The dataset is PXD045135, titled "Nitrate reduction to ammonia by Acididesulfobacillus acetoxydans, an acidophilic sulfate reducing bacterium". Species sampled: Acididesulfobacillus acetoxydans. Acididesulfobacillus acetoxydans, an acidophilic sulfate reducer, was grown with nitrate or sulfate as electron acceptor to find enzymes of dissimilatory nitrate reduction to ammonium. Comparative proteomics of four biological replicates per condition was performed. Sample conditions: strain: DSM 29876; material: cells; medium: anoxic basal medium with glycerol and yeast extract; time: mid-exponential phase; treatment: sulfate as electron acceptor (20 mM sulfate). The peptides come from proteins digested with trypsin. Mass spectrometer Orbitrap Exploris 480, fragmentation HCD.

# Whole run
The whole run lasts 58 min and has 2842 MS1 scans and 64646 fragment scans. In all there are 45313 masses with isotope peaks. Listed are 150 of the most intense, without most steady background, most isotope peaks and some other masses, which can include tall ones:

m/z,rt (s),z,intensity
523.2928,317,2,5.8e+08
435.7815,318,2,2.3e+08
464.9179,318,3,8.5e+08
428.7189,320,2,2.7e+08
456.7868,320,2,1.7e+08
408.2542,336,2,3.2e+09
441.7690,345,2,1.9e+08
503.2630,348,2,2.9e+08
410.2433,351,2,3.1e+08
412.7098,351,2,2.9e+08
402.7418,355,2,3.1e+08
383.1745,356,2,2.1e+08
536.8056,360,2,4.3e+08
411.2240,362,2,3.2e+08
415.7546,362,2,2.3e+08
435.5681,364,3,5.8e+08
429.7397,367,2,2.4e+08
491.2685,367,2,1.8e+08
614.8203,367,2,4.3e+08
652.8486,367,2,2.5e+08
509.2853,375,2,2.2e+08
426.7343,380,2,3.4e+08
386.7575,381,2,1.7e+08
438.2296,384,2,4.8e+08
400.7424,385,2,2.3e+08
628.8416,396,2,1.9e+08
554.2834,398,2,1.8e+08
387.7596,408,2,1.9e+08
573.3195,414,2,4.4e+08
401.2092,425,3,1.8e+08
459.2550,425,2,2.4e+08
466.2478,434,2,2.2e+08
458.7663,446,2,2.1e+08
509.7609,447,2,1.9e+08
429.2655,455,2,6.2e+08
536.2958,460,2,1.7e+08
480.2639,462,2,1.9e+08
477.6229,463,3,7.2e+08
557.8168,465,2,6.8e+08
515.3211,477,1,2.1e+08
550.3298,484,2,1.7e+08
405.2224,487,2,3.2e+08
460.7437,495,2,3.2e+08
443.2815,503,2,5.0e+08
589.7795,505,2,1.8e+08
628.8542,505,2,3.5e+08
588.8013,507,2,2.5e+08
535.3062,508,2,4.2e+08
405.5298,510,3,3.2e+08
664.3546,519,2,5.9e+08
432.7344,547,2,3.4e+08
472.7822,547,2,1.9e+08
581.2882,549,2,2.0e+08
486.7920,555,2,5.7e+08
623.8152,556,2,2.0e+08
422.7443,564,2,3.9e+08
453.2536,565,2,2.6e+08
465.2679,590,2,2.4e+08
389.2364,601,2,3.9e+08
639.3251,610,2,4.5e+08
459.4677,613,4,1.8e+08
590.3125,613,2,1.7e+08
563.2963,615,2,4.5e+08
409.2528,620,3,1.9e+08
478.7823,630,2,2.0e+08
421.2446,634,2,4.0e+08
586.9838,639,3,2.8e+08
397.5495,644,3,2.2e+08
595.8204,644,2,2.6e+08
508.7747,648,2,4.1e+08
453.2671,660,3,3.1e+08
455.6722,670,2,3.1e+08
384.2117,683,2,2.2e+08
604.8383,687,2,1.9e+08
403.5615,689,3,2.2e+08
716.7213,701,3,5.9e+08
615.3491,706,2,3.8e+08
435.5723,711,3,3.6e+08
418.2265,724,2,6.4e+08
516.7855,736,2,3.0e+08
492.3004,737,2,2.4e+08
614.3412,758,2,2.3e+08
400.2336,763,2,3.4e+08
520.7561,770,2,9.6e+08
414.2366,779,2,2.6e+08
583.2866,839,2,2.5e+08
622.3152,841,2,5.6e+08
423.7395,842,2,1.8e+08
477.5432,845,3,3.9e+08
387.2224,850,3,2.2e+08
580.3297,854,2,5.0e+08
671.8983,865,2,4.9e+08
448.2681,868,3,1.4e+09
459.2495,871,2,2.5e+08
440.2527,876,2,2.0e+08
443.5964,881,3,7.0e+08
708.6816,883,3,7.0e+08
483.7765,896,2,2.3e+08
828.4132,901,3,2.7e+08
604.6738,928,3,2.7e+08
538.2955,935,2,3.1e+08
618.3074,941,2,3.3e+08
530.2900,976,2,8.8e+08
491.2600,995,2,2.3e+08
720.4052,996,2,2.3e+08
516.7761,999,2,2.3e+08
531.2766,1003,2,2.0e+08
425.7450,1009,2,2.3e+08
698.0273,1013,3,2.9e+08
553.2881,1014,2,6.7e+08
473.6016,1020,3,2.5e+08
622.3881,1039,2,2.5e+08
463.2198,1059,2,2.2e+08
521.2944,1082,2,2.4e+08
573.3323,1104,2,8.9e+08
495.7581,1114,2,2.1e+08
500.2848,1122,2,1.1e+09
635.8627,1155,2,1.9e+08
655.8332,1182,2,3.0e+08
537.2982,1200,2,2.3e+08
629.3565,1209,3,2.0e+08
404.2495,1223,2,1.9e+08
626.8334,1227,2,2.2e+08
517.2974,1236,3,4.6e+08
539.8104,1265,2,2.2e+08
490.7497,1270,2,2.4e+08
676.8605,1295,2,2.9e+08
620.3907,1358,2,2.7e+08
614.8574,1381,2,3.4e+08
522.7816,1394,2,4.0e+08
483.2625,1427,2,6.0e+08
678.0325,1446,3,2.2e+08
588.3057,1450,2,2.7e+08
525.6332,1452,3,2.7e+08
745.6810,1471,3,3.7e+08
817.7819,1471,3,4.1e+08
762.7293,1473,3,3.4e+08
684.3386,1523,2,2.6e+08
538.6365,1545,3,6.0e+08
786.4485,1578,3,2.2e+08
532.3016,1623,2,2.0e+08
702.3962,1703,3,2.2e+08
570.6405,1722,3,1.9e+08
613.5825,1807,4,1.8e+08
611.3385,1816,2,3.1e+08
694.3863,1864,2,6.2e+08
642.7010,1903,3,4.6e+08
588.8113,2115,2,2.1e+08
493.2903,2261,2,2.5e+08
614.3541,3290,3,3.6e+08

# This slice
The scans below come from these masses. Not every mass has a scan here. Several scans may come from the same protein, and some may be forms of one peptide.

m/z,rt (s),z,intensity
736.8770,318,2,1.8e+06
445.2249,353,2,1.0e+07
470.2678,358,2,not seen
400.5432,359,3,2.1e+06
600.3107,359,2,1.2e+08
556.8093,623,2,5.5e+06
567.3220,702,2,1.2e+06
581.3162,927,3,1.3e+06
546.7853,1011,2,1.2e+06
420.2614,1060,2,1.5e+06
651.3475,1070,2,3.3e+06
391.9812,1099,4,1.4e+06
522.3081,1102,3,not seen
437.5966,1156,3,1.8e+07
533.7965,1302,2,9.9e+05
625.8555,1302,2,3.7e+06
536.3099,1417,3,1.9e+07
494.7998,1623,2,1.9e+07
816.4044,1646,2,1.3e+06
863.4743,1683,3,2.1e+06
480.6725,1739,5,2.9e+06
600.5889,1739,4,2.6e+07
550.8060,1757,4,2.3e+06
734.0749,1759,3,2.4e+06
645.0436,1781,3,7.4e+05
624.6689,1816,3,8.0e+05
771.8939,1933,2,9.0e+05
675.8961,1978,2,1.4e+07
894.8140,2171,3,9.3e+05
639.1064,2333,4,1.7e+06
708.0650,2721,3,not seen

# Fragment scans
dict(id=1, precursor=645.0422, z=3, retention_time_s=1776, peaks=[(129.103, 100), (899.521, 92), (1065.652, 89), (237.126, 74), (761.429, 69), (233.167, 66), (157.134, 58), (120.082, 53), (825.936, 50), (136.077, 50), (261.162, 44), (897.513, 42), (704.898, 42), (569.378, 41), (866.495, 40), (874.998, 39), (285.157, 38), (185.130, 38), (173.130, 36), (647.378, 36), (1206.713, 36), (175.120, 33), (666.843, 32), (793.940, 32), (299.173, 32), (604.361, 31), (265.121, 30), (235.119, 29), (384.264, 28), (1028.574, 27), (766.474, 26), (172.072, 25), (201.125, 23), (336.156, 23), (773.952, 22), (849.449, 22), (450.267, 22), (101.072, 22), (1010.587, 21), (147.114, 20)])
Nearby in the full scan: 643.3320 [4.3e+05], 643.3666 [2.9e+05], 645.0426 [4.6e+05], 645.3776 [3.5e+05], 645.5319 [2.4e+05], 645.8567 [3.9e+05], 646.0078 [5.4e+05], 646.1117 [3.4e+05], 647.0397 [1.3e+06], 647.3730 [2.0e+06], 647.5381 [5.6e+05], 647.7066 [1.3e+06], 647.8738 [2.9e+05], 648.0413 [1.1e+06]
ID: LAGGIIDSPVLMAAKAHLR - 0.99
From: Dipicolinic acid synthetase, subunit B (DEACI_0974, A0A8S0VY25)
Identified fragments: a2+ at 157.13, y1+ at 175.12, b2+ at 185.13, b4+ at 299.17, y12++ at 647.38, y13++ at 704.90, y14++ at 761.43, y7+ at 766.47, y17-NH3++ at 866.50, y17++ at 875.00, y8+ at 897.51, y9+ at 1010.59, y11+ at 1206.71

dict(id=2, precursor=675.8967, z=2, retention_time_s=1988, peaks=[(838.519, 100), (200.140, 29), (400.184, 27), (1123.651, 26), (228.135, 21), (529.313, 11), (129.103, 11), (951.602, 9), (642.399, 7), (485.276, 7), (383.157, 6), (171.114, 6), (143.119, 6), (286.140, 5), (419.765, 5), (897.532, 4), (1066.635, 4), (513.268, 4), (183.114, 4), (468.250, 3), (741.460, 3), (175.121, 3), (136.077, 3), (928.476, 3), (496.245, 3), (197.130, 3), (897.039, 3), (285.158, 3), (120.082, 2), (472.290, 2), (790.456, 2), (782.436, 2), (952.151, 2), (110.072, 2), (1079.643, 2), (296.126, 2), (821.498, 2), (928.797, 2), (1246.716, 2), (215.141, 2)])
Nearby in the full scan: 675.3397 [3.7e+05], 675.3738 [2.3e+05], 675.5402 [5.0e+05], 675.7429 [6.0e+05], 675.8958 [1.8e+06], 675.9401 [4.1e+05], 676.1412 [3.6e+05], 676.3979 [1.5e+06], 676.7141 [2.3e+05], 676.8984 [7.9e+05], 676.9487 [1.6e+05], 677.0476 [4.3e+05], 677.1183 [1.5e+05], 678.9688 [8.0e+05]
ID: NLGDIPVLGPSLR - 0.99
From: Histidinol-phosphate aminotransferase (hisC, A0A8S0W986)
Identified fragments: internal-LG-CO at 143.12, internal-LG at 171.11, y1+ at 175.12, internal-PV at 197.13, a2+ at 200.14, b2+ at 228.14, b3+ at 285.16, internal-LGD at 286.14, b4-NH3+ at 383.16, b4+ at 400.18, y8++ at 419.77, y4+ at 472.29, a5+ at 485.28, b5-NH3+ at 496.25, b5+ at 513.27, y5+ at 529.31, y6+ at 642.40, y7+ at 741.46, y8-NH3+ at 821.50, y8+ at 838.52, y9+ at 951.60, y10+ at 1066.64, y11+ at 1123.65

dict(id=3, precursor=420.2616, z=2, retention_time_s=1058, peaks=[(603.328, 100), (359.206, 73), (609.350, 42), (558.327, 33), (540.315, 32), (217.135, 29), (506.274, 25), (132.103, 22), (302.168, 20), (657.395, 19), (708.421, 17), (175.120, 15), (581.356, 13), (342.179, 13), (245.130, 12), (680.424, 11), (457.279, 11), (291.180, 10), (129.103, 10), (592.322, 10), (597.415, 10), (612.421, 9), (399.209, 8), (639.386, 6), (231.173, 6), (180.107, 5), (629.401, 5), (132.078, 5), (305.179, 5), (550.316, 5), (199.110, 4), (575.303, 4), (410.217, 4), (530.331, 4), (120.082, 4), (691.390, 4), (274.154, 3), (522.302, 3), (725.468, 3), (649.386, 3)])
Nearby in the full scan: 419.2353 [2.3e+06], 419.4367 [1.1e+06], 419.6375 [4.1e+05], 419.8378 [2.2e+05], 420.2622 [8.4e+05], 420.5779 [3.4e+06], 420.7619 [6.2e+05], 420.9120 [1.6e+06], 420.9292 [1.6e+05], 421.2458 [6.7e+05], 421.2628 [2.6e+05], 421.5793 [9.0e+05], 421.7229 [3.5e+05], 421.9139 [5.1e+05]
ID: NQRPLVL - 0.98
From: Dipicolinic acid synthetase, subunit B (DEACI_0974, A0A8S0VY25)
Identified fragments: y1+ at 132.10, y2+ at 231.17, b5++ at 305.18, b3+ at 399.21, a5+ at 581.36, b5-NH3+ at 592.32, y5+ at 597.42, b5+ at 609.35, a6+ at 680.42, b6-NH3+ at 691.39, b6+ at 708.42, y6+ at 725.47

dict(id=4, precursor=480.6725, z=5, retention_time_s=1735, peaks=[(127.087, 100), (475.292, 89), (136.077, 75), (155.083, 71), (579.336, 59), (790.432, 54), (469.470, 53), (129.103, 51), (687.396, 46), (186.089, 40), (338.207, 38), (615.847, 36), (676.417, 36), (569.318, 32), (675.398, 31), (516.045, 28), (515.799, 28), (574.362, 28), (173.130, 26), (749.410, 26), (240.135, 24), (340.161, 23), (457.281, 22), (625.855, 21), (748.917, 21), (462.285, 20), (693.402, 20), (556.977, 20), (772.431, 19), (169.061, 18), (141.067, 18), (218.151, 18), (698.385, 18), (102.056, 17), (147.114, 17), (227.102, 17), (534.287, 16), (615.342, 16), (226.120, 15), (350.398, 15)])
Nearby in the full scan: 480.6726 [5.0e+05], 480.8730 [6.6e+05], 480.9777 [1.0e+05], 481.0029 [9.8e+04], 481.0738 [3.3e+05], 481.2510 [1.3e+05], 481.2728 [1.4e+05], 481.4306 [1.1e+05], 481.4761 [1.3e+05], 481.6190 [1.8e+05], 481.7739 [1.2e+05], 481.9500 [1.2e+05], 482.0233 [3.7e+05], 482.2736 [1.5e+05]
ID: GPANPEVKEKVLAYLDTVEKAK - 0.99
From: MarR-type HTH domain (DEACI_0670, A0A8S0WW30)
Identified fragments: E immonium at 102.06, a2+ at 127.09, y1-H2O+ at 129.10, Y immonium at 136.08, y1+ at 147.11, b2+ at 155.08, internal-AN at 186.09, y2+ at 218.15, b3+ at 226.12, internal-PE at 227.10, y6++ at 338.21, b4+ at 340.16, y4-H2O+ at 457.28, y4+ at 475.29, y10++ at 569.32, y5+ at 574.36, y11++ at 625.86, y6+ at 675.40, y18+++ at 687.40, b14++ at 748.92, y7-H2O+ at 772.43, y7+ at 790.43

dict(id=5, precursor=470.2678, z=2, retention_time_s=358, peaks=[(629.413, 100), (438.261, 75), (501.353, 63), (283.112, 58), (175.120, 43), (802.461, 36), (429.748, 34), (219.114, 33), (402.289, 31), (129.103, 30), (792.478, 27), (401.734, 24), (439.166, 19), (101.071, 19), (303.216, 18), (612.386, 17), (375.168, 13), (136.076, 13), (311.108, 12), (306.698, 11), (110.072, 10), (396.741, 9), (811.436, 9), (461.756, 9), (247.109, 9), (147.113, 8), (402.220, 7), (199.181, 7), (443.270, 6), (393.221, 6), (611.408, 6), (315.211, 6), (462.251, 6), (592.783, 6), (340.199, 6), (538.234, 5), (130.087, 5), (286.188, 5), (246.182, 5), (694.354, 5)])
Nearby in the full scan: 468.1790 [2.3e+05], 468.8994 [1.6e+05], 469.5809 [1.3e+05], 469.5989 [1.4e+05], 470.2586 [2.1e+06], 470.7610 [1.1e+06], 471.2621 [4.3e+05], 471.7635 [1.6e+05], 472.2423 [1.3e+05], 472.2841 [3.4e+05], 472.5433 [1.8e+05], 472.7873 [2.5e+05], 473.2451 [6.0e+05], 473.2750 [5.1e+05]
ID: KGPANPEVK - 0.50
From: MarR-type HTH domain (DEACI_0670, A0A8S0WW30), if the peptide is right
Identified fragments: y1-H2O+ at 129.10, y1-NH3+ at 130.09, y1+ at 147.11, y2+ at 246.18, p-NH3++ at 461.76, b7+ at 694.35, y8+ at 811.44

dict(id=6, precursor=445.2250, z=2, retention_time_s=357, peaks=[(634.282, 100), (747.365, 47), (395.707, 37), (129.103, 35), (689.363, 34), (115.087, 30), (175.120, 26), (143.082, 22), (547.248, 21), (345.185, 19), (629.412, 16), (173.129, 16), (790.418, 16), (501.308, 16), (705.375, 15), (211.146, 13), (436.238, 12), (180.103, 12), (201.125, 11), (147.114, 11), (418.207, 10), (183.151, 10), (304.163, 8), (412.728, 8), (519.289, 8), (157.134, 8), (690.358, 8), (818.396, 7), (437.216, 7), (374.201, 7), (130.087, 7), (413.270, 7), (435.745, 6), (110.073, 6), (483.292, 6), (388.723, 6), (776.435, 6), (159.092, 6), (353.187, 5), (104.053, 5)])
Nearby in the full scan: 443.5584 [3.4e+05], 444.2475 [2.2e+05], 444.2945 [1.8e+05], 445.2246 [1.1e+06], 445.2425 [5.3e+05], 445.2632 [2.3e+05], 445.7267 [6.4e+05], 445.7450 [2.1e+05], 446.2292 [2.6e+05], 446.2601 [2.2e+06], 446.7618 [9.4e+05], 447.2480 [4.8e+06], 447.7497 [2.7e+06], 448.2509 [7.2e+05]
ID: AALSENER - 0.99
From: 5-formyltetrahydrofolate cyclo-ligase (DEACI_0617, A0A8S0X4D3)
Identified fragments: a2+ at 115.09, b2+ at 143.08, internal-LS-CO at 173.13, y1+ at 175.12, internal-LS at 201.13, y2+ at 304.16, y3+ at 418.21, y4+ at 547.25, y5+ at 634.28, y6+ at 747.37, y7+ at 818.40

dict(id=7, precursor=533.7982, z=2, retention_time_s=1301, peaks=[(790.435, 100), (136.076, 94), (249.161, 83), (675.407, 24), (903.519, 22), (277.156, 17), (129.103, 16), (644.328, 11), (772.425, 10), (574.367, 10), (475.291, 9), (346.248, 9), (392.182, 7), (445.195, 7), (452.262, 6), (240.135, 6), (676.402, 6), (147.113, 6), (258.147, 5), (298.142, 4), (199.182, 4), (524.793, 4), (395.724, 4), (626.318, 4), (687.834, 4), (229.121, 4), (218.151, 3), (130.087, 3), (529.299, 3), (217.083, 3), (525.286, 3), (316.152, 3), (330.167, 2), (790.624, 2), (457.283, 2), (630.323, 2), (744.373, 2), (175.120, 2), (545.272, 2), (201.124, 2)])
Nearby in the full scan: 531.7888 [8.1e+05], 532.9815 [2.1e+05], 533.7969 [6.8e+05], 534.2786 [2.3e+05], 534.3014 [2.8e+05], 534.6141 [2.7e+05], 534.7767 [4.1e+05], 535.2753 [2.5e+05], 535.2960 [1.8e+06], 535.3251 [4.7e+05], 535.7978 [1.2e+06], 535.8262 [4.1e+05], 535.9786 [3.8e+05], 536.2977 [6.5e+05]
Against scan 4, this peptide measures about 1332.74 Da lighter. Recurring here: scan 4's y1+, y2+, y4+, y6+ and y7+.
ID: YLDTVEKAK - 0.99
From: MarR-type HTH domain (DEACI_0670, A0A8S0WW30)
Identified fragments: y1-H2O+ at 129.10, y1-NH3+ at 130.09, Y immonium at 136.08, y1+ at 147.11, y2-NH3+ at 201.12, internal-DT at 217.08, y2+ at 218.15, internal-LD at 229.12, internal-EK-H2O at 240.14, a2+ at 249.16, internal-EK at 258.15, b2+ at 277.16, internal-DTV-H2O at 298.14, internal-DTV at 316.15, internal-LDT at 330.17, y3+ at 346.25, b3+ at 392.18, y7++ at 395.72, internal-DTVE at 445.20, y8++ at 452.26, y4-H2O+ at 457.28, y4+ at 475.29, p-H2O++ at 524.79, p-NH3++ at 525.29, y6+ at 675.41, y7-H2O+ at 772.43, y7+ at 790.44, y8+ at 903.52

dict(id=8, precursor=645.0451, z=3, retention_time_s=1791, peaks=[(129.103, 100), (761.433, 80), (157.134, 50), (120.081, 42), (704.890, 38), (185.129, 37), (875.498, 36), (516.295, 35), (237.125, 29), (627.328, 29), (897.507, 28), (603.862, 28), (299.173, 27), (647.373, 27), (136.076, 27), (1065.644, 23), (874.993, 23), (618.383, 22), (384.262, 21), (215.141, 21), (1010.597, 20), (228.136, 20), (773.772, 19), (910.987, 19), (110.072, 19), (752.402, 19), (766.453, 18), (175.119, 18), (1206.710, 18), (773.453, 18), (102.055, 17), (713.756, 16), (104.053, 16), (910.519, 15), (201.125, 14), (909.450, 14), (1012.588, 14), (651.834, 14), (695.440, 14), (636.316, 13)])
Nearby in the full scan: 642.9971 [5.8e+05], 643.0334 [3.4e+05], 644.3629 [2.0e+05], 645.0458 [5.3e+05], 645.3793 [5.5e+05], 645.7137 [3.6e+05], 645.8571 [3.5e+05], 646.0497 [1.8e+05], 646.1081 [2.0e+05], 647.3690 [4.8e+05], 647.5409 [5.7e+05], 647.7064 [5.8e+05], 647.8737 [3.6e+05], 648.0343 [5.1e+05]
Same precursor as scan 1 and at about the same time. The peaks in common include that scan's y1+, y8+, y9+, y11+, y12++, y13++, y14++ and y17++.
ID: LAGGIIDSPVLMAAKAHLR - 0.99
From: Dipicolinic acid synthetase, subunit B (DEACI_0974, A0A8S0VY25)
Identified fragments: M immonium at 104.05, H immonium at 110.07, a2+ at 157.13, y1+ at 175.12, b2+ at 185.13, internal-GGI at 228.14, b4+ at 299.17, y11++ at 603.86, y12++ at 647.37, y6+ at 695.44, y13++ at 704.89, y14++ at 761.43, y7+ at 766.45, y17++ at 874.99, y17++ isotope at 875.50, y8+ at 897.51, y18++ at 910.52, y9+ at 1010.60, y11+ at 1206.71

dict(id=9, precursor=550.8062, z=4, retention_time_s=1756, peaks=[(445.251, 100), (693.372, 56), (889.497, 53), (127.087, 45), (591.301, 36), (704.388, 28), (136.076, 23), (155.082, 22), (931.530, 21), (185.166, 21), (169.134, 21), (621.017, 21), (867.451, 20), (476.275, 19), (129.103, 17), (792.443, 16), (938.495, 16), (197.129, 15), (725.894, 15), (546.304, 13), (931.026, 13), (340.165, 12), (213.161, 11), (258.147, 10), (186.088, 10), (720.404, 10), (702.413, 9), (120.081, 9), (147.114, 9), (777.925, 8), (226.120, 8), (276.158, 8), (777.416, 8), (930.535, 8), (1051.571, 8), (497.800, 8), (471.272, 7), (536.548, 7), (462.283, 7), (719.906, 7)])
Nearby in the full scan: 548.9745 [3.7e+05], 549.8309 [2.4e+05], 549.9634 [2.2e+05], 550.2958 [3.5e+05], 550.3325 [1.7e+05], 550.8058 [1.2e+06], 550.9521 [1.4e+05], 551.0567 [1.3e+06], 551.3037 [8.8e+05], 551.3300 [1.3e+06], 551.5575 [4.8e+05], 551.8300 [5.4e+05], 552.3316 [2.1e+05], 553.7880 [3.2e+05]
Compared with scan 4, the neutral mass is about 199.13 Da lighter. The peaks in common include scan 4's b2+, b3+, b4+ and y1+. Moved by the same mass, divided by the ion's charge: that scan's y4+ to 276.16 (y2+ here), y6+ to 476.28 (y4+ here), y7+ to 591.30 (y5+ here), y18+++ to 621.02 (y16+++ here).
ID: GPANPEVKEKVLAYLDTVEK - 0.99
From: MarR-type HTH domain (DEACI_0670, A0A8S0WW30)
Identified fragments: a2+ at 127.09, y1-H2O+ at 129.10, Y immonium at 136.08, y1+ at 147.11, b2+ at 155.08, internal-VL-CO at 185.17, internal-AN at 186.09, internal-VL at 213.16, b3+ at 226.12, y2-H2O+ at 258.15, y2+ at 276.16, b4+ at 340.17, b13+++ at 445.25, y4+ at 476.28, y19++++ at 536.55, p-H2O++++ at 546.30, y5+ at 591.30, y16+++ at 621.02, y6+ at 704.39, y7+ at 867.45, y16++ at 931.03, y16++ isotope at 931.53, y8+ at 938.50, y9+ at 1051.57

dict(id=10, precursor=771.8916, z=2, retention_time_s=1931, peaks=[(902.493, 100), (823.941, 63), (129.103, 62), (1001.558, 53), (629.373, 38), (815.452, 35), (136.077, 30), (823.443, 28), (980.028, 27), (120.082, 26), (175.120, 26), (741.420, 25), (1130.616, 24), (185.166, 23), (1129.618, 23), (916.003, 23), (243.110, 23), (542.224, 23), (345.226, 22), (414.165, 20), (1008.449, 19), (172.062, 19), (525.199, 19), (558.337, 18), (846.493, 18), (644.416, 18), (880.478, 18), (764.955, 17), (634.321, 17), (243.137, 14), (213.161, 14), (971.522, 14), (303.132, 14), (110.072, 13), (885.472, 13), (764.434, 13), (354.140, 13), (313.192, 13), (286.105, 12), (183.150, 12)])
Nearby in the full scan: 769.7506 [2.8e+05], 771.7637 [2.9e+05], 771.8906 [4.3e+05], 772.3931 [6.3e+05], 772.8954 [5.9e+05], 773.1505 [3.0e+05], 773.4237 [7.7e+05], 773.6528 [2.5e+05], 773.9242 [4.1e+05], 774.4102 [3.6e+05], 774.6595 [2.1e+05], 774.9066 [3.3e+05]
ID: (+42.01)-ENQQVSWANVGLR - 0.99
From: Recombinase (DEACI_1833, A0A8S0X4Y4)
Identified fragments: b1+ at 172.06, y1+ at 175.12, internal-NQ at 243.11, b2+ at 286.11, y3+ at 345.23, b3+ at 414.17, b4-NH3+ at 525.20, b4+ at 542.22, y5+ at 558.34, y6+ at 629.37, y7+ at 815.45, y8-NH3+ at 885.47, y8+ at 902.49, y9+ at 1001.56, y10+ at 1129.62, y10+ isotope at 1130.62

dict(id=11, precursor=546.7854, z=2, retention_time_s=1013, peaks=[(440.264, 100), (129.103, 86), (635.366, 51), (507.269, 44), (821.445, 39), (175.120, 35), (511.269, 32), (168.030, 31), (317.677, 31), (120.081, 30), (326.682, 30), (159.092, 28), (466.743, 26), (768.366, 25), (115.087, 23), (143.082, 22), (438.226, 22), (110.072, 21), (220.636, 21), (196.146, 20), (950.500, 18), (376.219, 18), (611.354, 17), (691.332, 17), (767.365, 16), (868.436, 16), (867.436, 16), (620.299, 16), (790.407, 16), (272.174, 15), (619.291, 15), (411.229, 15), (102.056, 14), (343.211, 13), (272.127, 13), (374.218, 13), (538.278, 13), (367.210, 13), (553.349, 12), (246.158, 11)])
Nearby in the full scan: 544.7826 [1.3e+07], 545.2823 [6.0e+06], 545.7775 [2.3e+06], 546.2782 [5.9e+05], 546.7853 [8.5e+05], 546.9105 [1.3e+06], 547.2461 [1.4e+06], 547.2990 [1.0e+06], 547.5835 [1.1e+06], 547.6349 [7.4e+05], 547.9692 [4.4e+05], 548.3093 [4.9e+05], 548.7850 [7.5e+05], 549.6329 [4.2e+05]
ID: AAEWKNAFR - 0.98
From: Dipicolinic acid synthetase, subunit B (DEACI_0974, A0A8S0VY25)
Identified fragments: E immonium at 102.06, a2+ at 115.09, F immonium at 120.08, b2+ at 143.08, W immonium at 159.09, y1+ at 175.12, b3+ at 272.13, y6++ at 411.23, y7-H2O++ at 466.74, y4+ at 507.27, y8++ at 511.27, p-NH3++ at 538.28, y5+ at 635.37, y6+ at 821.45, y7+ at 950.50

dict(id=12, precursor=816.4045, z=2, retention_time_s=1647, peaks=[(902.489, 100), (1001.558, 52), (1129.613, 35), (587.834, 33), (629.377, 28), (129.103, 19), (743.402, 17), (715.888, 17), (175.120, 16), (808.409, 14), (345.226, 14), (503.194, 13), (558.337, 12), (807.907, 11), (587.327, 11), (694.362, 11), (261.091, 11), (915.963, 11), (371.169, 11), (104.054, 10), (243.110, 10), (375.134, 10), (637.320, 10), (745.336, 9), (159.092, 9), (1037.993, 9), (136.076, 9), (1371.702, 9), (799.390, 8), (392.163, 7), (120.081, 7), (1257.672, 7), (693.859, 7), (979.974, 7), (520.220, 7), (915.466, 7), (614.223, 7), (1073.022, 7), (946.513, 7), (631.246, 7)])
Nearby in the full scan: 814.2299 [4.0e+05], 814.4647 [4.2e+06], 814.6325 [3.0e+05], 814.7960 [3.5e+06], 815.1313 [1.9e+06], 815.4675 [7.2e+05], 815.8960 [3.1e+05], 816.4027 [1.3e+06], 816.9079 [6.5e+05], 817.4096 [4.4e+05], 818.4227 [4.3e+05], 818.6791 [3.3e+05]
Compared with scan 10, the neutral mass is about 89.03 Da heavier. The peaks in common include that scan's y1+, y3+, y5+, y6+, y8+, y9+ and y10+. Shifted by that mass: scan 10's b1+ to 261.09 (b2+ here), b2+ to 375.13 (b3+ here), b3+ to 503.19 (b4+ here), b4+ to 631.25 (b5+ here).
ID: MENQQVSWANVGLR - 0.99
From: Recombinase (DEACI_1833, A0A8S0X4Y4)
Identified fragments: M immonium at 104.05, W immonium at 159.09, y1+ at 175.12, internal-NQ at 243.11, b2+ at 261.09, y3+ at 345.23, internal-NQQ at 371.17, b3+ at 375.13, b4+ at 503.19, y5+ at 558.34, b5-NH3+ at 614.22, y6+ at 629.38, b5+ at 631.25, y8+ at 902.49, y9+ at 1001.56, y10+ at 1129.61, y11+ at 1257.67, y12+ at 1371.70

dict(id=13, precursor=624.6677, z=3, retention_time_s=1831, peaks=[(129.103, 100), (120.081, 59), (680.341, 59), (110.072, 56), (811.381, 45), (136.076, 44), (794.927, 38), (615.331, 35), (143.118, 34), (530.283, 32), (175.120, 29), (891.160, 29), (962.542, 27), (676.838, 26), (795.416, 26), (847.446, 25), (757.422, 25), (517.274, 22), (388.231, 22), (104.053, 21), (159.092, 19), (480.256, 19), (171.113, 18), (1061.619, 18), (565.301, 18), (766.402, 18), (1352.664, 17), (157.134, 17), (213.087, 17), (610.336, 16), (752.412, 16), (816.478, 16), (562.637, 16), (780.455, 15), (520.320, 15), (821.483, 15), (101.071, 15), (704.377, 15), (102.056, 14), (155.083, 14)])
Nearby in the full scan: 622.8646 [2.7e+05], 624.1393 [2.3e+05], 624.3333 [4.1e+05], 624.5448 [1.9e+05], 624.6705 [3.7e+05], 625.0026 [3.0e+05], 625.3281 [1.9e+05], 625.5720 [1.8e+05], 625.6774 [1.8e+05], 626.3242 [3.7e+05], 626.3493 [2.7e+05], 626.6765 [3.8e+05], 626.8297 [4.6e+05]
ID: AVVLHPPTFVMYEAAAR - 0.99
From: Histidinol-phosphate aminotransferase (hisC, A0A8S0W986)
Identified fragments: E immonium at 102.06, M immonium at 104.05, H immonium at 110.07, F immonium at 120.08, Y immonium at 136.08, a2+ at 143.12, b2+ at 171.11, y1+ at 175.12, y4+ at 388.23, y5+ at 517.27, b5+ at 520.32, y12++ at 676.84, y6+ at 680.34, y7+ at 811.38, b9+ at 962.54, b10+ at 1061.62, y12+ at 1352.66

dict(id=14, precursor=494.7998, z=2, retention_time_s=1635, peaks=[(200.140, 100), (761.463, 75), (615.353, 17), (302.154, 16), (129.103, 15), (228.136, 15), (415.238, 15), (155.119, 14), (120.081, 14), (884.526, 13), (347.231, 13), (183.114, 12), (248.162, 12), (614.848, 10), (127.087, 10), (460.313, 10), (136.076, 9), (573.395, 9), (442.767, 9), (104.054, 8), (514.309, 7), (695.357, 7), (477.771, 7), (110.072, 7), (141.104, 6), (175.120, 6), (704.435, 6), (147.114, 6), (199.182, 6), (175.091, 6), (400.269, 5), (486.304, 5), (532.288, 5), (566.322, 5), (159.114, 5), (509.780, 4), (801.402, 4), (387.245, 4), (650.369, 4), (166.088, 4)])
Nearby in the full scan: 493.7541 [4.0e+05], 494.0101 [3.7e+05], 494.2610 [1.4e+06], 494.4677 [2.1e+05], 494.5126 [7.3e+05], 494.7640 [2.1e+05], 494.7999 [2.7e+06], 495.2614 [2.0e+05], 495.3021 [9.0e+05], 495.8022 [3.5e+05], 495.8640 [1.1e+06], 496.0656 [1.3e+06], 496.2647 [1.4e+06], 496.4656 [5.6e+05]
ID: NIGMLLVTK - 0.99
From: Dipicolinic acid synthetase, subunit B (DEACI_0974, A0A8S0VY25)
Identified fragments: M immonium at 104.05, y1-H2O+ at 129.10, y1+ at 147.11, a2+ at 200.14, b2+ at 228.14, y2+ at 248.16, internal-IGM at 302.15, y3+ at 347.23, internal-IGML at 415.24, y4+ at 460.31, y5+ at 573.40, y6+ at 704.44, y7+ at 761.46

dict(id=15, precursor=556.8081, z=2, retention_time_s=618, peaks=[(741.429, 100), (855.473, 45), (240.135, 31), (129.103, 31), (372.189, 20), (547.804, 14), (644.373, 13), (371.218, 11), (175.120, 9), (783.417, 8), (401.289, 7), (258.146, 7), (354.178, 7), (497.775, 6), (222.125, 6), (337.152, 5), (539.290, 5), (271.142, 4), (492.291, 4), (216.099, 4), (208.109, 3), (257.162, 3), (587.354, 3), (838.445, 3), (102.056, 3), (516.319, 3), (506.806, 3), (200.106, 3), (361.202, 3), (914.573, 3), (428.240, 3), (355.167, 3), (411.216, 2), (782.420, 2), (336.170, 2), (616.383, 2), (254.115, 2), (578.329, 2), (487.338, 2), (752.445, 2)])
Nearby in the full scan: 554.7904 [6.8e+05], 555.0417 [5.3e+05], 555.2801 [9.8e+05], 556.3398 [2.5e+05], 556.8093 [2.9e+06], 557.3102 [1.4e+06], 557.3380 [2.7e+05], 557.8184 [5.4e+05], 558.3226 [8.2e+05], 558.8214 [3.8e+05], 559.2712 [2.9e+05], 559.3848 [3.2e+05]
ID: EKNPGADIIR - 0.99
From: LL-diaminopimelate aminotransferase (dapL, A0A8S0WVK0)
Identified fragments: a1+ at 102.06, y1+ at 175.12, b2-H2O+ at 240.14, b2+ at 258.15, b3-H2O+ at 354.18, b3-NH3+ at 355.17, y7++ at 371.22, b3+ at 372.19, y3+ at 401.29, y8++ at 428.24, y9++ at 492.29, y4+ at 516.32, p-H2O++ at 547.80, y5+ at 587.35, y6+ at 644.37, y7+ at 741.43, y8-NH3+ at 838.45, y8+ at 855.47

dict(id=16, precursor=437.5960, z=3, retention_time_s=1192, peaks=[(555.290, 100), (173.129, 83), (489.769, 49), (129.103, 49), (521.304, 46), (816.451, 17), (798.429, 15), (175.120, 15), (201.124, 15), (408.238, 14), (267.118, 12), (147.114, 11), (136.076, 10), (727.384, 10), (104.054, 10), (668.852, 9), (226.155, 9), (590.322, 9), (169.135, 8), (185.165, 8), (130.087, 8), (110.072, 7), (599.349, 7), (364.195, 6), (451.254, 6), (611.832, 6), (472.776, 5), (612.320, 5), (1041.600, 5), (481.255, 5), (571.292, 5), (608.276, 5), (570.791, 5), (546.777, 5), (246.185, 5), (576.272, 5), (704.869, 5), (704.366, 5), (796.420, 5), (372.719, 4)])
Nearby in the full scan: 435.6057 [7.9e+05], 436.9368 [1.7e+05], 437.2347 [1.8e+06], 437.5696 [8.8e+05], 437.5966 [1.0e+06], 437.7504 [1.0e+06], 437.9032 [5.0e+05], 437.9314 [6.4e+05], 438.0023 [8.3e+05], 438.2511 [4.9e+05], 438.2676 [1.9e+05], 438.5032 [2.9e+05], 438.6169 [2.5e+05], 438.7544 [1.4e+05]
ID: IGVPKGDVDLAVK - 0.99
From: MarR-type HTH domain (DEACI_0670, A0A8S0WW30)
Identified fragments: y1-H2O+ at 129.10, y1-NH3+ at 130.09, y1+ at 147.11, y2+ at 246.19, y9++ at 472.78, y10++ at 521.30, y12++ at 599.35, y8+ at 816.45, y10+ at 1041.60

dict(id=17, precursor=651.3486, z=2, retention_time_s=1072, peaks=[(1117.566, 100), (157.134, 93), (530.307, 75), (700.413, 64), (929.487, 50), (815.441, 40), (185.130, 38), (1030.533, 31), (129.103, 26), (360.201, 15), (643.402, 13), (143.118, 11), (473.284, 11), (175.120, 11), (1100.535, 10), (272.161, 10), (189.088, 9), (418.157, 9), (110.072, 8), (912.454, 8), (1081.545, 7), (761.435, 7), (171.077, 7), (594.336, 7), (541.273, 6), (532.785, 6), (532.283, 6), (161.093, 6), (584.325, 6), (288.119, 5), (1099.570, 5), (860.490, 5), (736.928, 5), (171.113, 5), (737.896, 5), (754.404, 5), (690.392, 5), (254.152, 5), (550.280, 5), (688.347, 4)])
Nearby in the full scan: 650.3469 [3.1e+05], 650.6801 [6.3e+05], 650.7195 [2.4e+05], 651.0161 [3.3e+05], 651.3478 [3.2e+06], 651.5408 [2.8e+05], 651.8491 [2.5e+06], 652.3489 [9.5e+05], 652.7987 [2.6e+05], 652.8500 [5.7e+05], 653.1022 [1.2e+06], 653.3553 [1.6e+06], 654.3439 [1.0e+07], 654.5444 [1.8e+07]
ID: AISTNDGLGLNAR - 0.99
From: Dipicolinic acid synthetase, subunit B (DEACI_0974, A0A8S0VY25)
Identified fragments: internal-GL-CO at 143.12, a2+ at 157.13, internal-ST-CO at 161.09, internal-ST-H2O at 171.08, internal-GL at 171.11, y1+ at 175.12, b2+ at 185.13, internal-ST at 189.09, b3-H2O+ at 254.15, b3+ at 272.16, y3+ at 360.20, internal-STND at 418.16, y4+ at 473.28, y5+ at 530.31, y11-H2O++ at 550.28, y7+ at 700.41, y8+ at 815.44, y9-NH3+ at 912.45, y9+ at 929.49, y10+ at 1030.53, y11-NH3+ at 1100.54, y11+ at 1117.57

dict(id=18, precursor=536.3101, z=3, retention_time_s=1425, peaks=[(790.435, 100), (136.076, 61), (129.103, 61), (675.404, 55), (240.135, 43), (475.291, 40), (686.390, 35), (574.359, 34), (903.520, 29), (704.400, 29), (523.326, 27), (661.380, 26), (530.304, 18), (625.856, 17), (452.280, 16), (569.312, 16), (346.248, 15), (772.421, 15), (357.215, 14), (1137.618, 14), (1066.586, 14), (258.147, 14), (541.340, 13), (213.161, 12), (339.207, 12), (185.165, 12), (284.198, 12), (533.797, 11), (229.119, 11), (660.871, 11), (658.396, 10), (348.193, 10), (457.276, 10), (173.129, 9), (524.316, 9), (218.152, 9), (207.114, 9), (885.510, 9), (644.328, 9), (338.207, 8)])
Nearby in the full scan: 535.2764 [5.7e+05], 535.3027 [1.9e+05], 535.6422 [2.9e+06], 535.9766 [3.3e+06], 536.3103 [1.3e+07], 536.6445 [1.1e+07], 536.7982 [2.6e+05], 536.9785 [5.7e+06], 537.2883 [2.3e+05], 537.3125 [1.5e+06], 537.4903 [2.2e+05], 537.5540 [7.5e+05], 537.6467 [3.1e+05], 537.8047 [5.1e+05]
Against scan 7, the neutral mass is about 540.33 Da heavier. Recurring here: scan 7's y2+, y3+, y4+, y6+, y7+ and y8+.
ID: EKVLAYLDTVEKAK - 0.99
From: MarR-type HTH domain (DEACI_0670, A0A8S0WW30)
Identified fragments: y1-H2O+ at 129.10, Y immonium at 136.08, internal-VL-CO at 185.17, internal-VL at 213.16, y2+ at 218.15, internal-LD at 229.12, b2-H2O+ at 240.14, b2+ at 258.15, internal-VLA at 284.20, y6++ at 338.21, b3-H2O+ at 339.21, y3+ at 346.25, internal-LAY at 348.19, b3+ at 357.22, y4-H2O+ at 457.28, y4+ at 475.29, b5-H2O+ at 523.33, b5-NH3+ at 524.32, p-H2O+++ at 530.30, y9++ at 533.80, b5+ at 541.34, y10++ at 569.31, y5+ at 574.36, y11++ at 625.86, y6+ at 675.40, b6-H2O+ at 686.39, b6+ at 704.40, y7-H2O+ at 772.42, y7+ at 790.44, y8-H2O+ at 885.51, y8+ at 903.52, y9+ at 1066.59, y10+ at 1137.62

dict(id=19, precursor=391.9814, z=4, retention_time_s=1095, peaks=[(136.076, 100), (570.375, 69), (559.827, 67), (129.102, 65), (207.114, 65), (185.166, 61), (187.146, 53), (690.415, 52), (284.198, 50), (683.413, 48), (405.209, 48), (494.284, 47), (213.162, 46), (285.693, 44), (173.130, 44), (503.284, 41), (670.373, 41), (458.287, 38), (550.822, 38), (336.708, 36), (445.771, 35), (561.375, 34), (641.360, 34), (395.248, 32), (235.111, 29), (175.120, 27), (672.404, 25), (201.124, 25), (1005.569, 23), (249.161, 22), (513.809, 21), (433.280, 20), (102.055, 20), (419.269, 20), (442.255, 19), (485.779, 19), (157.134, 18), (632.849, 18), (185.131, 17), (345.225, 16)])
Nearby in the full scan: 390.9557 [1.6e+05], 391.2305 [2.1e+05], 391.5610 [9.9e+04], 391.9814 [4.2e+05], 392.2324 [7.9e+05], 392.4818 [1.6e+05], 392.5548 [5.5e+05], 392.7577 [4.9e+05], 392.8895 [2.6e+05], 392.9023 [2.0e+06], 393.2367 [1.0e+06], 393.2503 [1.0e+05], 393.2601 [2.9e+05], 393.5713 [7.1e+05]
ID: VLAYLDTVEKAKSK - 0.99
From: MarR-type HTH domain (DEACI_0670, A0A8S0WW30)
Identified fragments: E immonium at 102.06, y1-H2O+ at 129.10, Y immonium at 136.08, internal-LA-CO at 157.13, internal-TV-CO at 173.13, internal-LA at 185.13, a2+ at 185.17, internal-TV at 201.12, internal-AY-CO at 207.11, b2+ at 213.16, internal-AY at 235.11, b3+ at 284.20, y6-H2O++ at 336.71, y7++ at 395.25, y4+ at 433.28, y8++ at 445.77, y9-H2O++ at 494.28, y9++ at 503.28, y10-H2O++ at 550.82, y10++ at 559.83, y5+ at 561.38, y11-NH3++ at 632.85, y11++ at 641.36, y6-H2O+ at 672.40, y6+ at 690.42, y9+ at 1005.57

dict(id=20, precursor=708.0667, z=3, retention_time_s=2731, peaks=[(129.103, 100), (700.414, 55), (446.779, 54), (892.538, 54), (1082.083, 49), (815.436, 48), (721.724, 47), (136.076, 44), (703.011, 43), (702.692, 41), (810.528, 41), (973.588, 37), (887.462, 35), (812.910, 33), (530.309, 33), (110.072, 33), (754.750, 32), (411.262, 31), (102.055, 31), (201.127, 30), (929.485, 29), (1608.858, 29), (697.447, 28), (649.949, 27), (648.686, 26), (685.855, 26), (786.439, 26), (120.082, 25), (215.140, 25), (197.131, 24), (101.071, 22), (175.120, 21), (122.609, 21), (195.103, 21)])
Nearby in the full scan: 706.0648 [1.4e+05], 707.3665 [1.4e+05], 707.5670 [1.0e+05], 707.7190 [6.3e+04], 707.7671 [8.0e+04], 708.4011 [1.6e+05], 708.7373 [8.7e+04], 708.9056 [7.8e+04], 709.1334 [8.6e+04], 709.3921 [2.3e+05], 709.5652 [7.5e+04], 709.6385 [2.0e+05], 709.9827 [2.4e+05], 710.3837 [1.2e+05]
Relative to scan 17, this peptide measures about 820.50 Da heavier. The peaks in common include that scan's y1+, y5+, y7+, y8+ and y9+.
ID: NQRPLVLAISTNDGLGLNAR - 0.90
From: Dipicolinic acid synthetase, subunit B (DEACI_0974, A0A8S0VY25)
Identified fragments: Q immonium at 101.07, y1+ at 175.12, b7++ at 411.26, b8++ at 446.78, y5+ at 530.31, y7+ at 700.41, y8+ at 815.44, b8+ at 892.54, y9+ at 929.49

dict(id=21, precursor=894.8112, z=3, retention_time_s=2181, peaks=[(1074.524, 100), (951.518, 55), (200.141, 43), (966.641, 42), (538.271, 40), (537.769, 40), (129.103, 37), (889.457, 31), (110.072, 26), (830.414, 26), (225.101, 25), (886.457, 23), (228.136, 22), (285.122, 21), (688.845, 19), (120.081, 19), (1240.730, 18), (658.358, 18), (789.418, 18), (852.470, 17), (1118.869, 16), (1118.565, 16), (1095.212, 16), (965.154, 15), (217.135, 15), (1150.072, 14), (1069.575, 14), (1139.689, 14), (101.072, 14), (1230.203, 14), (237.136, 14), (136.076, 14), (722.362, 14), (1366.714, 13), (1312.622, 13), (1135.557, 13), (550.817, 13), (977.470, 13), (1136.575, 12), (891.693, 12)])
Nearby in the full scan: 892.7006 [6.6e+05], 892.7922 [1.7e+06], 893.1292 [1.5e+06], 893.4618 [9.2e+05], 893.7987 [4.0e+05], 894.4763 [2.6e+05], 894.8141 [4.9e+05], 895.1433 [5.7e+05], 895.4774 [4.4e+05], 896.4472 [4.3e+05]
ID: NIGM(+15.99)LLVTKNVYFVPFGQDNPTAK - 0.90
From: Dipicolinic acid synthetase, subunit B (DEACI_0974, A0A8S0VY25)
Identified fragments: Q immonium at 101.07, F immonium at 120.08, y1-H2O+ at 129.10, Y immonium at 136.08, a2+ at 200.14, b2+ at 228.14, y10++ at 537.77, y10++ isotope at 538.27, b10++ at 550.82, b6+ at 658.36, y8+ at 830.41, y9+ at 977.47, y19++ at 1069.58, y10+ at 1074.52

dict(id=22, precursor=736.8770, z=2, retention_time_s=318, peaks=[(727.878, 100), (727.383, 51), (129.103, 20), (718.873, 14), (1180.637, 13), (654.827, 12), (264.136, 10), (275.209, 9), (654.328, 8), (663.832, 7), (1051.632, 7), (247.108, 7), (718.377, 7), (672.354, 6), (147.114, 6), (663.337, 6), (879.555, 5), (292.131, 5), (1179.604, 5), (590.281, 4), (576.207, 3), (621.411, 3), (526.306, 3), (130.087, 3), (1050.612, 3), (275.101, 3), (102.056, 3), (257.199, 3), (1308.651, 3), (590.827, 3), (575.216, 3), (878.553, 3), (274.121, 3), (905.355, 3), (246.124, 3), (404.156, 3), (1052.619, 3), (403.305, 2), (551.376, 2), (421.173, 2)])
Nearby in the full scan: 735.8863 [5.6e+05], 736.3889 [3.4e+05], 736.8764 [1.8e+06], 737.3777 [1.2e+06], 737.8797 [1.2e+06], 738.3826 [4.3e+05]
ID: M(+15.99)EKGPANPEVKEK - 0.55
From: MarR-type HTH domain (DEACI_0670, A0A8S0WW30), if the peptide is right
Identified fragments: E immonium at 102.06, y1-H2O+ at 129.10, y1-NH3+ at 130.09, y1+ at 147.11, b12-H2O++ at 654.83, b12++ at 663.83, p-H2O++ at 727.88, b11-H2O+ at 1179.60, b12-H2O+ at 1308.65

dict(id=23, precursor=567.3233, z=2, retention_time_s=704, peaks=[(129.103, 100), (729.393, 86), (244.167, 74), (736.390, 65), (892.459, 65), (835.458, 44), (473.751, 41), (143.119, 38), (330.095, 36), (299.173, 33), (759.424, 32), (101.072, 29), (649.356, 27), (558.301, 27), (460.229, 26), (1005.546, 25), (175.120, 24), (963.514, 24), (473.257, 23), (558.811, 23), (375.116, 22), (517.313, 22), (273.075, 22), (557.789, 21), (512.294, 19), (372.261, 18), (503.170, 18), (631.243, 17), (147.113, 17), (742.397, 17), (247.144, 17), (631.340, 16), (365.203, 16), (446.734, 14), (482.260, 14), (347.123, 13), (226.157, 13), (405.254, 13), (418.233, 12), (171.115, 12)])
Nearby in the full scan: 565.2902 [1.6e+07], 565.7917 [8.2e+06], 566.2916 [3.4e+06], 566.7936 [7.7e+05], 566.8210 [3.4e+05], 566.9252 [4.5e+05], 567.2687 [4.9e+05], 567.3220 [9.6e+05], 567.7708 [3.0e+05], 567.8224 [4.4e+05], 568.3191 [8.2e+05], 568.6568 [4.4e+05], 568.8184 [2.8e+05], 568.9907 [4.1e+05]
ID: KIYPDGVVSR - 0.99
From: Cobalt-precorrin 6A reductase (DEACI_2578, A0A8S0XXQ9)
Identified fragments: y1+ at 175.12, y7++ at 365.20, b3+ at 405.25, y8++ at 446.73, y5+ at 517.31, p-NH3++ at 558.81, y7+ at 729.39, y8+ at 892.46, y9+ at 1005.55

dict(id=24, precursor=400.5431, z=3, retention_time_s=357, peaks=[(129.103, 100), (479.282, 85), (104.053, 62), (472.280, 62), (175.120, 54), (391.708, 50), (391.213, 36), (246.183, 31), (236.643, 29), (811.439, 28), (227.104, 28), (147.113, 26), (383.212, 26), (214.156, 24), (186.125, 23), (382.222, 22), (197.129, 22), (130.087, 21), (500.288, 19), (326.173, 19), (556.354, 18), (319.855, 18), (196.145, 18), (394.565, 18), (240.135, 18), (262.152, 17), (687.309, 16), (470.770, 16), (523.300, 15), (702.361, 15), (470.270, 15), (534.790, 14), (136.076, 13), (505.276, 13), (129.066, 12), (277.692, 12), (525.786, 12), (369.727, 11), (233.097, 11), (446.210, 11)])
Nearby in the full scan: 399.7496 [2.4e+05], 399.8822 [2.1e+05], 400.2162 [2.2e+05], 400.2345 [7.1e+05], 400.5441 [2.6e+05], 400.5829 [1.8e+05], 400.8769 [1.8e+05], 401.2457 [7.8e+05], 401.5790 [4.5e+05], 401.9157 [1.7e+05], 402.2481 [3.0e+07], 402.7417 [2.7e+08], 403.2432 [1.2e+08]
ID: MEKGPANPEVK - 0.99
From: MarR-type HTH domain (DEACI_0670, A0A8S0WW30)
Identified fragments: M immonium at 104.05, y1-H2O+ at 129.10, y1-NH3+ at 130.09, y1+ at 147.11, a2+ at 233.10, y4++ at 236.64, y2+ at 246.18, internal-PEV at 326.17, b4+ at 446.21, y9++ at 470.27, y9++ isotope at 470.77, y4+ at 472.28, y10-H2O++ at 525.79, y10++ at 534.79, y8+ at 811.44

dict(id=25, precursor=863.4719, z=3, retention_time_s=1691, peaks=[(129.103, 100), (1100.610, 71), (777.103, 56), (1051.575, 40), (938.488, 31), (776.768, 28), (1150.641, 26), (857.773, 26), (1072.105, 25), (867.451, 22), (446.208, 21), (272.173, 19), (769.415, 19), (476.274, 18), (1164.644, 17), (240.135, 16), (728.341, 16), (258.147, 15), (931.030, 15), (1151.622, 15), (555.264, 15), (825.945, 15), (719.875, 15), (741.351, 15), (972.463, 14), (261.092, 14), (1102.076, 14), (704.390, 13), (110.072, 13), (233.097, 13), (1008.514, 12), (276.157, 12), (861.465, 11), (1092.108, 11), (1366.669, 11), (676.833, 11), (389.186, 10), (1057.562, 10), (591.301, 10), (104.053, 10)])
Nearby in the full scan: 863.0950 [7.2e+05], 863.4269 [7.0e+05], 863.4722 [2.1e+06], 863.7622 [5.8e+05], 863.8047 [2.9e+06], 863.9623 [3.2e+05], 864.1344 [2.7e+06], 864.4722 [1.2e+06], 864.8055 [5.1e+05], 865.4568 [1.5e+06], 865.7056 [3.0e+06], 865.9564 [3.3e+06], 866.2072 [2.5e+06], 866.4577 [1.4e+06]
Compared with scan 9, the neutral mass is about 388.20 Da heavier. Recurring here: that scan's y2+, y4+, y5+, y6+, y7+, y8+, y9+ and y16++.
ID: MEKGPANPEVKEKVLAYLDTVEK - 0.90
From: MarR-type HTH domain (DEACI_0670, A0A8S0WW30)
Identified fragments: M immonium at 104.05, y1-H2O+ at 129.10, a2+ at 233.10, y2-H2O+ at 258.15, b2+ at 261.09, y2+ at 276.16, b3+ at 389.19, b4+ at 446.21, y4+ at 476.27, y5+ at 591.30, y6+ at 704.39, b13++ at 719.88, b7+ at 728.34, b14++ at 769.42, y21+++ at 776.77, y21+++ isotope at 777.10, b15++ at 825.95, b16++ at 861.47, y7+ at 867.45, y16++ at 931.03, y8+ at 938.49, y9+ at 1051.58, y19++ at 1072.11, y20++ at 1100.61, y10+ at 1150.64, y21++ at 1164.64

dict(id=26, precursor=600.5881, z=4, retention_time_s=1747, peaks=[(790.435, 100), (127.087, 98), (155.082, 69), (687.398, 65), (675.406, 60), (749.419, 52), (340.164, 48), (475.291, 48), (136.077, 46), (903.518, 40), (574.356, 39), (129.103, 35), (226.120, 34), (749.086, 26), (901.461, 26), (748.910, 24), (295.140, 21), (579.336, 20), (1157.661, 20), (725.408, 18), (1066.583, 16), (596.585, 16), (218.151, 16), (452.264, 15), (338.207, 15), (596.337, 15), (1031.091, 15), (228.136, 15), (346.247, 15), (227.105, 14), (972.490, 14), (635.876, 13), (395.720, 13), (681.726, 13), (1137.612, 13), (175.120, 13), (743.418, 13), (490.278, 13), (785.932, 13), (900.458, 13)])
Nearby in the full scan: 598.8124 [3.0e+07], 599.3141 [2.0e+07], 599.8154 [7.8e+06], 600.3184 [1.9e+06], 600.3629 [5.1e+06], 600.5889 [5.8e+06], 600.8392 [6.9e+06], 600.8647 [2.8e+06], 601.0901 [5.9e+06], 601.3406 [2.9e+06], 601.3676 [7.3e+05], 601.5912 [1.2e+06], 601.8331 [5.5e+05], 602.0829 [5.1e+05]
Same neutral mass as scan 4, in a different charge state and at about the same time. The peaks in common include scan 4's b14++, y2+, y4+, y5+, y6+, y6++, y7+ and y18+++.
ID: GPANPEVKEKVLAYLDTVEKAK - 0.99
From: MarR-type HTH domain (DEACI_0670, A0A8S0WW30)
Identified fragments: a2+ at 127.09, y1-H2O+ at 129.10, Y immonium at 136.08, b2+ at 155.08, y2+ at 218.15, b3+ at 226.12, internal-PE at 227.11, y6++ at 338.21, b4+ at 340.16, y3+ at 346.25, y7++ at 395.72, y8++ at 452.26, y4+ at 475.29, y5+ at 574.36, p-NH3++++ at 596.34, p-NH3++++ isotope at 596.59, y6+ at 675.41, y18+++ at 687.40, y19+++ at 725.41, b14++ at 748.91, y20+++ at 749.09, y20+++ isotope at 749.42, y7+ at 790.44, y8+ at 903.52, y9+ at 1066.58, y10+ at 1137.61

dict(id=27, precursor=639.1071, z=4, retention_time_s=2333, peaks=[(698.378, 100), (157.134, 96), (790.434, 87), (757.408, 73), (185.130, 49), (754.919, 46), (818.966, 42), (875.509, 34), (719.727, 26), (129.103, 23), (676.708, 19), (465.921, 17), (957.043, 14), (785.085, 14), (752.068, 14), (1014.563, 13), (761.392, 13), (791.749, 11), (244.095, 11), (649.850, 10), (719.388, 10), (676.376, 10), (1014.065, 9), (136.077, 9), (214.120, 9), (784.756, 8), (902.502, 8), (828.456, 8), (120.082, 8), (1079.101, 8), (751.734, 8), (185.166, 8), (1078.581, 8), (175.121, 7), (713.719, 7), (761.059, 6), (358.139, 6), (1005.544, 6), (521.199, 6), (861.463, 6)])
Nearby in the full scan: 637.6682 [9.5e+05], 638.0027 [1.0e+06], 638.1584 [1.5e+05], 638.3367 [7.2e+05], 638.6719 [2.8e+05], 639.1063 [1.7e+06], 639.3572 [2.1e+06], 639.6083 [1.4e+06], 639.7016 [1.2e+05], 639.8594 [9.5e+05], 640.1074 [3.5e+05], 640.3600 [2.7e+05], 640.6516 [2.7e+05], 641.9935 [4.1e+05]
ID: ALVNENYLKLPGSYLFSEIARR - 0.99
From: LL-diaminopimelate aminotransferase (dapL, A0A8S0WVK0)
Identified fragments: F immonium at 120.08, Y immonium at 136.08, a2+ at 157.13, y1+ at 175.12, b2+ at 185.13, internal-VN at 214.12, internal-NE at 244.10, internal-NEN at 358.14, y12+++ at 465.92, internal-NENY at 521.20, y11++ at 649.85, y17+++ at 676.38, y17+++ isotope at 676.71, y12++ at 698.38, y18+++ at 719.39, y13++ at 754.92, y19+++ at 757.41, y20+++ at 790.43, y14++ at 818.97, y7-NH3+ at 861.46, y15++ at 875.51, y16++ at 957.04, y17-NH3++ at 1005.54, y17++ at 1014.07, y17++ isotope at 1014.56, y18++ at 1078.58

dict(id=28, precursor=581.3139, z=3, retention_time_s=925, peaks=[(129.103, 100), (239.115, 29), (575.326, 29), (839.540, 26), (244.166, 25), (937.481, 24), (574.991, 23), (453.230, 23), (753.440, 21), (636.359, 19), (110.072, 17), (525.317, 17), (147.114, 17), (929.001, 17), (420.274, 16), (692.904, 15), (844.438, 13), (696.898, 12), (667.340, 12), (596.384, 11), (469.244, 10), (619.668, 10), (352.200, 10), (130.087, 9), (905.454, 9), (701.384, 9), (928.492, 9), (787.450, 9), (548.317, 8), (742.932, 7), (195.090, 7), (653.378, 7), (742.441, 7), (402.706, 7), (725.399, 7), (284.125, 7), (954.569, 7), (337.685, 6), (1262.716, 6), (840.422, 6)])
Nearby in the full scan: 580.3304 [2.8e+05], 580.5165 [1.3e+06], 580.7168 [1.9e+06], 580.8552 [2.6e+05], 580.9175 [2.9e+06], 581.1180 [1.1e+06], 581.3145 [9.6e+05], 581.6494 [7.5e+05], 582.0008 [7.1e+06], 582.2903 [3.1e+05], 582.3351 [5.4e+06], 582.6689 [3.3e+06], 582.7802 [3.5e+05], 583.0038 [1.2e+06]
ID: KDPIHTIPDAEPVGPR - 0.90
From: Dipicolinic acid synthetase, subunit B (DEACI_0974, A0A8S0VY25)
Identified fragments: H immonium at 110.07, b6-H2O++ at 337.69, y9++ at 469.24, y5+ at 525.32, y13++ at 701.38, y7+ at 725.40, b7-H2O+ at 787.45, y8+ at 840.42, y9+ at 937.48
Probable second peptide in the scan: THLSLTHDPTLKGVPK, 3+, precursor 582.00. Ions: y1+ at 147.11, b2+ at 239.12, y2+ at 244.17, b3+ at 352.20, y8+ at 839.54, b8+ at 905.45, y9+ at 954.57

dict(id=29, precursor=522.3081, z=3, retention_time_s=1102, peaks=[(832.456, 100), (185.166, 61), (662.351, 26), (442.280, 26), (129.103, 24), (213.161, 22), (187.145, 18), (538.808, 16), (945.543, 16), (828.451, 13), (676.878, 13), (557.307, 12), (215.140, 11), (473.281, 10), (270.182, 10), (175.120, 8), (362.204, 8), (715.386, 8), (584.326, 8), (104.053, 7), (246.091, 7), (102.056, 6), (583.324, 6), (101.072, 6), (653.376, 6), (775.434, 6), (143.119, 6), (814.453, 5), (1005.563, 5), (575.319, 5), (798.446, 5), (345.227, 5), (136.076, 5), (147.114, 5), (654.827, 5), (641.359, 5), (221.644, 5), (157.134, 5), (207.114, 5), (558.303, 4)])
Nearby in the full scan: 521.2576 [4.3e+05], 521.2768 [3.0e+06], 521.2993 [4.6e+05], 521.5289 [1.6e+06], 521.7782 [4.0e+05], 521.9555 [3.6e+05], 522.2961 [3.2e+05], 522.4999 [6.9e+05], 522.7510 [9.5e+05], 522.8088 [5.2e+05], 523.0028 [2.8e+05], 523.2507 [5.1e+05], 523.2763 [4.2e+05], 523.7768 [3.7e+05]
Same neutral mass as scan 19, at another charge and at about the same time. Recurring here: scan 19's b2+, y9+ and y11++.
ID: VLAYLDTVEKAKSK - 0.90
From: MarR-type HTH domain (DEACI_0670, A0A8S0WW30)
Identified fragments: E immonium at 102.06, y1-H2O+ at 129.10, Y immonium at 136.08, y1+ at 147.11, a2+ at 185.17, b2+ at 213.16, b10-NH3++ at 558.30, y11++ at 641.36, y12++ at 676.88, y9+ at 1005.56

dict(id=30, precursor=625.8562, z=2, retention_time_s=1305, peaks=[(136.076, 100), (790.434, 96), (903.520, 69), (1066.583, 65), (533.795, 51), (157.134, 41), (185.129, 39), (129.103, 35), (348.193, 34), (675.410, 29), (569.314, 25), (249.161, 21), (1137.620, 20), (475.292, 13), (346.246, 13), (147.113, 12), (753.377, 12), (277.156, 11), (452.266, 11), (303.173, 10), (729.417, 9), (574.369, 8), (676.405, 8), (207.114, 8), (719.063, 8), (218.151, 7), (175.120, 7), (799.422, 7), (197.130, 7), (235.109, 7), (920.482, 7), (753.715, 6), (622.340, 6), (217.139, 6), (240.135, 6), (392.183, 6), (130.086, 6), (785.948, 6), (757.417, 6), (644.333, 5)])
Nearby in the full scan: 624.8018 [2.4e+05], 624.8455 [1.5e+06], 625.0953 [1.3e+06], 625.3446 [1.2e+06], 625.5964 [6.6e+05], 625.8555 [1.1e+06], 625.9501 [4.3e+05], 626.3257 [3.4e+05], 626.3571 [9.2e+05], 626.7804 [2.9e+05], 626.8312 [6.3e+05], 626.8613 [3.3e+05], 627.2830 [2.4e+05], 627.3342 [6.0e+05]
Against scan 7, this peptide measures about 184.12 Da heavier. The two peak together, so the shorter may have broken off the longer in the ion source. Recurring here: scan 7's y1+, y2+, y3+, y4+, y6+, y7+, y8+ and y8++.
ID: LAYLDTVEKAK - 0.99
From: MarR-type HTH domain (DEACI_0670, A0A8S0WW30)
Identified fragments: y1-H2O+ at 129.10, y1-NH3+ at 130.09, Y immonium at 136.08, y1+ at 147.11, a2+ at 157.13, b2+ at 185.13, internal-AY-CO at 207.11, y2+ at 218.15, internal-AY at 235.11, internal-YL-CO at 249.16, internal-YL at 277.16, y3+ at 346.25, b3+ at 348.19, internal-YLD at 392.18, y8++ at 452.27, y4+ at 475.29, y9++ at 533.80, y10++ at 569.31, y6+ at 675.41, y7+ at 790.43, y8+ at 903.52, y9+ at 1066.58, y10+ at 1137.62

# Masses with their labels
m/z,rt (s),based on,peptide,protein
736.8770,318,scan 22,M(+15.99)EKGPANPEVKEK (uncertain),"MarR-type HTH domain (A0A8S0WW30), if the peptide is right"
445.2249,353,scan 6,AALSENER,5-formyltetrahydrofolate cyclo-ligase (A0A8S0X4D3)
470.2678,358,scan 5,KGPANPEVK (uncertain),"MarR-type HTH domain (A0A8S0WW30), if the peptide is right"
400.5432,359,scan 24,MEKGPANPEVK,MarR-type HTH domain (A0A8S0WW30)
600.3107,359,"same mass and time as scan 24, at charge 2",MEKGPANPEVK,MarR-type HTH domain (A0A8S0WW30)
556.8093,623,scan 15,EKNPGADIIR,dapL
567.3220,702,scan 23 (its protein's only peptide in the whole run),KIYPDGVVSR,Cobalt-precorrin 6A reductase (A0A8S0XXQ9) (rests on one peptide)
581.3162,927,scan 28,KDPIHTIPDAEPVGPR,"Dipicolinic acid synthetase, subunit B (A0A8S0VY25)"
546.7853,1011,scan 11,AAEWKNAFR,"Dipicolinic acid synthetase, subunit B (A0A8S0VY25)"
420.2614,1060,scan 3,NQRPLVL,"Dipicolinic acid synthetase, subunit B (A0A8S0VY25)"
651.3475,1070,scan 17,AISTNDGLGLNAR,"Dipicolinic acid synthetase, subunit B (A0A8S0VY25)"
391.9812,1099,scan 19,VLAYLDTVEKAKSK,MarR-type HTH domain (A0A8S0WW30)
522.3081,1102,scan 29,VLAYLDTVEKAKSK,MarR-type HTH domain (A0A8S0WW30)
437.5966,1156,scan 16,IGVPKGDVDLAVK,MarR-type HTH domain (A0A8S0WW30)
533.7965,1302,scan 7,YLDTVEKAK,MarR-type HTH domain (A0A8S0WW30)
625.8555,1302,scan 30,LAYLDTVEKAK,MarR-type HTH domain (A0A8S0WW30)
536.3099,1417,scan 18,EKVLAYLDTVEKAK,MarR-type HTH domain (A0A8S0WW30)
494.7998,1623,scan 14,NIGMLLVTK,"Dipicolinic acid synthetase, subunit B (A0A8S0VY25)"
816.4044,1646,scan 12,MENQQVSWANVGLR,Recombinase (A0A8S0X4Y4)
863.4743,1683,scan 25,MEKGPANPEVKEKVLAYLDTVEK,MarR-type HTH domain (A0A8S0WW30)
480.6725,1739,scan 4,GPANPEVKEKVLAYLDTVEKAK,MarR-type HTH domain (A0A8S0WW30)
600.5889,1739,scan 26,GPANPEVKEKVLAYLDTVEKAK,MarR-type HTH domain (A0A8S0WW30)
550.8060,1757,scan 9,GPANPEVKEKVLAYLDTVEK,MarR-type HTH domain (A0A8S0WW30)
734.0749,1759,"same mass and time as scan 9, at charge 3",GPANPEVKEKVLAYLDTVEK,MarR-type HTH domain (A0A8S0WW30)
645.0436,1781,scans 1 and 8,LAGGIIDSPVLMAAKAHLR,"Dipicolinic acid synthetase, subunit B (A0A8S0VY25)"
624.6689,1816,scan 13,AVVLHPPTFVMYEAAAR,hisC
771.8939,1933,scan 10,(+42.01)-ENQQVSWANVGLR,Recombinase (A0A8S0X4Y4)
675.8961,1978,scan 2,NLGDIPVLGPSLR,hisC
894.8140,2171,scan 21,NIGM(+15.99)LLVTKNVYFVPFGQDNPTAK,"Dipicolinic acid synthetase, subunit B (A0A8S0VY25)"
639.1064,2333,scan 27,ALVNENYLKLPGSYLFSEIARR,dapL
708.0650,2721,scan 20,NQRPLVLAISTNDGLGLNAR,"Dipicolinic acid synthetase, subunit B (A0A8S0VY25)"

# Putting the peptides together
- Scans 1, 3, 8, 11, 14, 17, 20, 21 and 28: 8 peptides of Dipicolinic acid synthetase, subunit B (DEACI_0974, A0A8S0VY25). These scans cover residues 54-62, 67-82 and 101-163 of its 196 residues.
- Scans 2 and 13: 2 peptides of Histidinol-phosphate aminotransferase (hisC, A0A8S0W986). These scans cover residues 108-124 and 325-337 of its 359 residues.
- Scans 4, 7, 9, 16, 18, 19, 24, 25, 26, 29 and 30: 9 peptides of MarR-type HTH domain (DEACI_0670, A0A8S0WW30). These scans cover residues 1-27 and 33-45 of its 73 residues. Scans 5 and 22 may belong here too.
- Scans 10 and 12: 2 peptides of Recombinase (DEACI_1833, A0A8S0X4Y4). These scans cover residues 1-14 of its 116 residues.
- Scans 15 and 27: 2 peptides of LL-diaminopimelate aminotransferase (dapL, A0A8S0WVK0). These scans cover residues 2-23 and 29-38 of its 410 residues.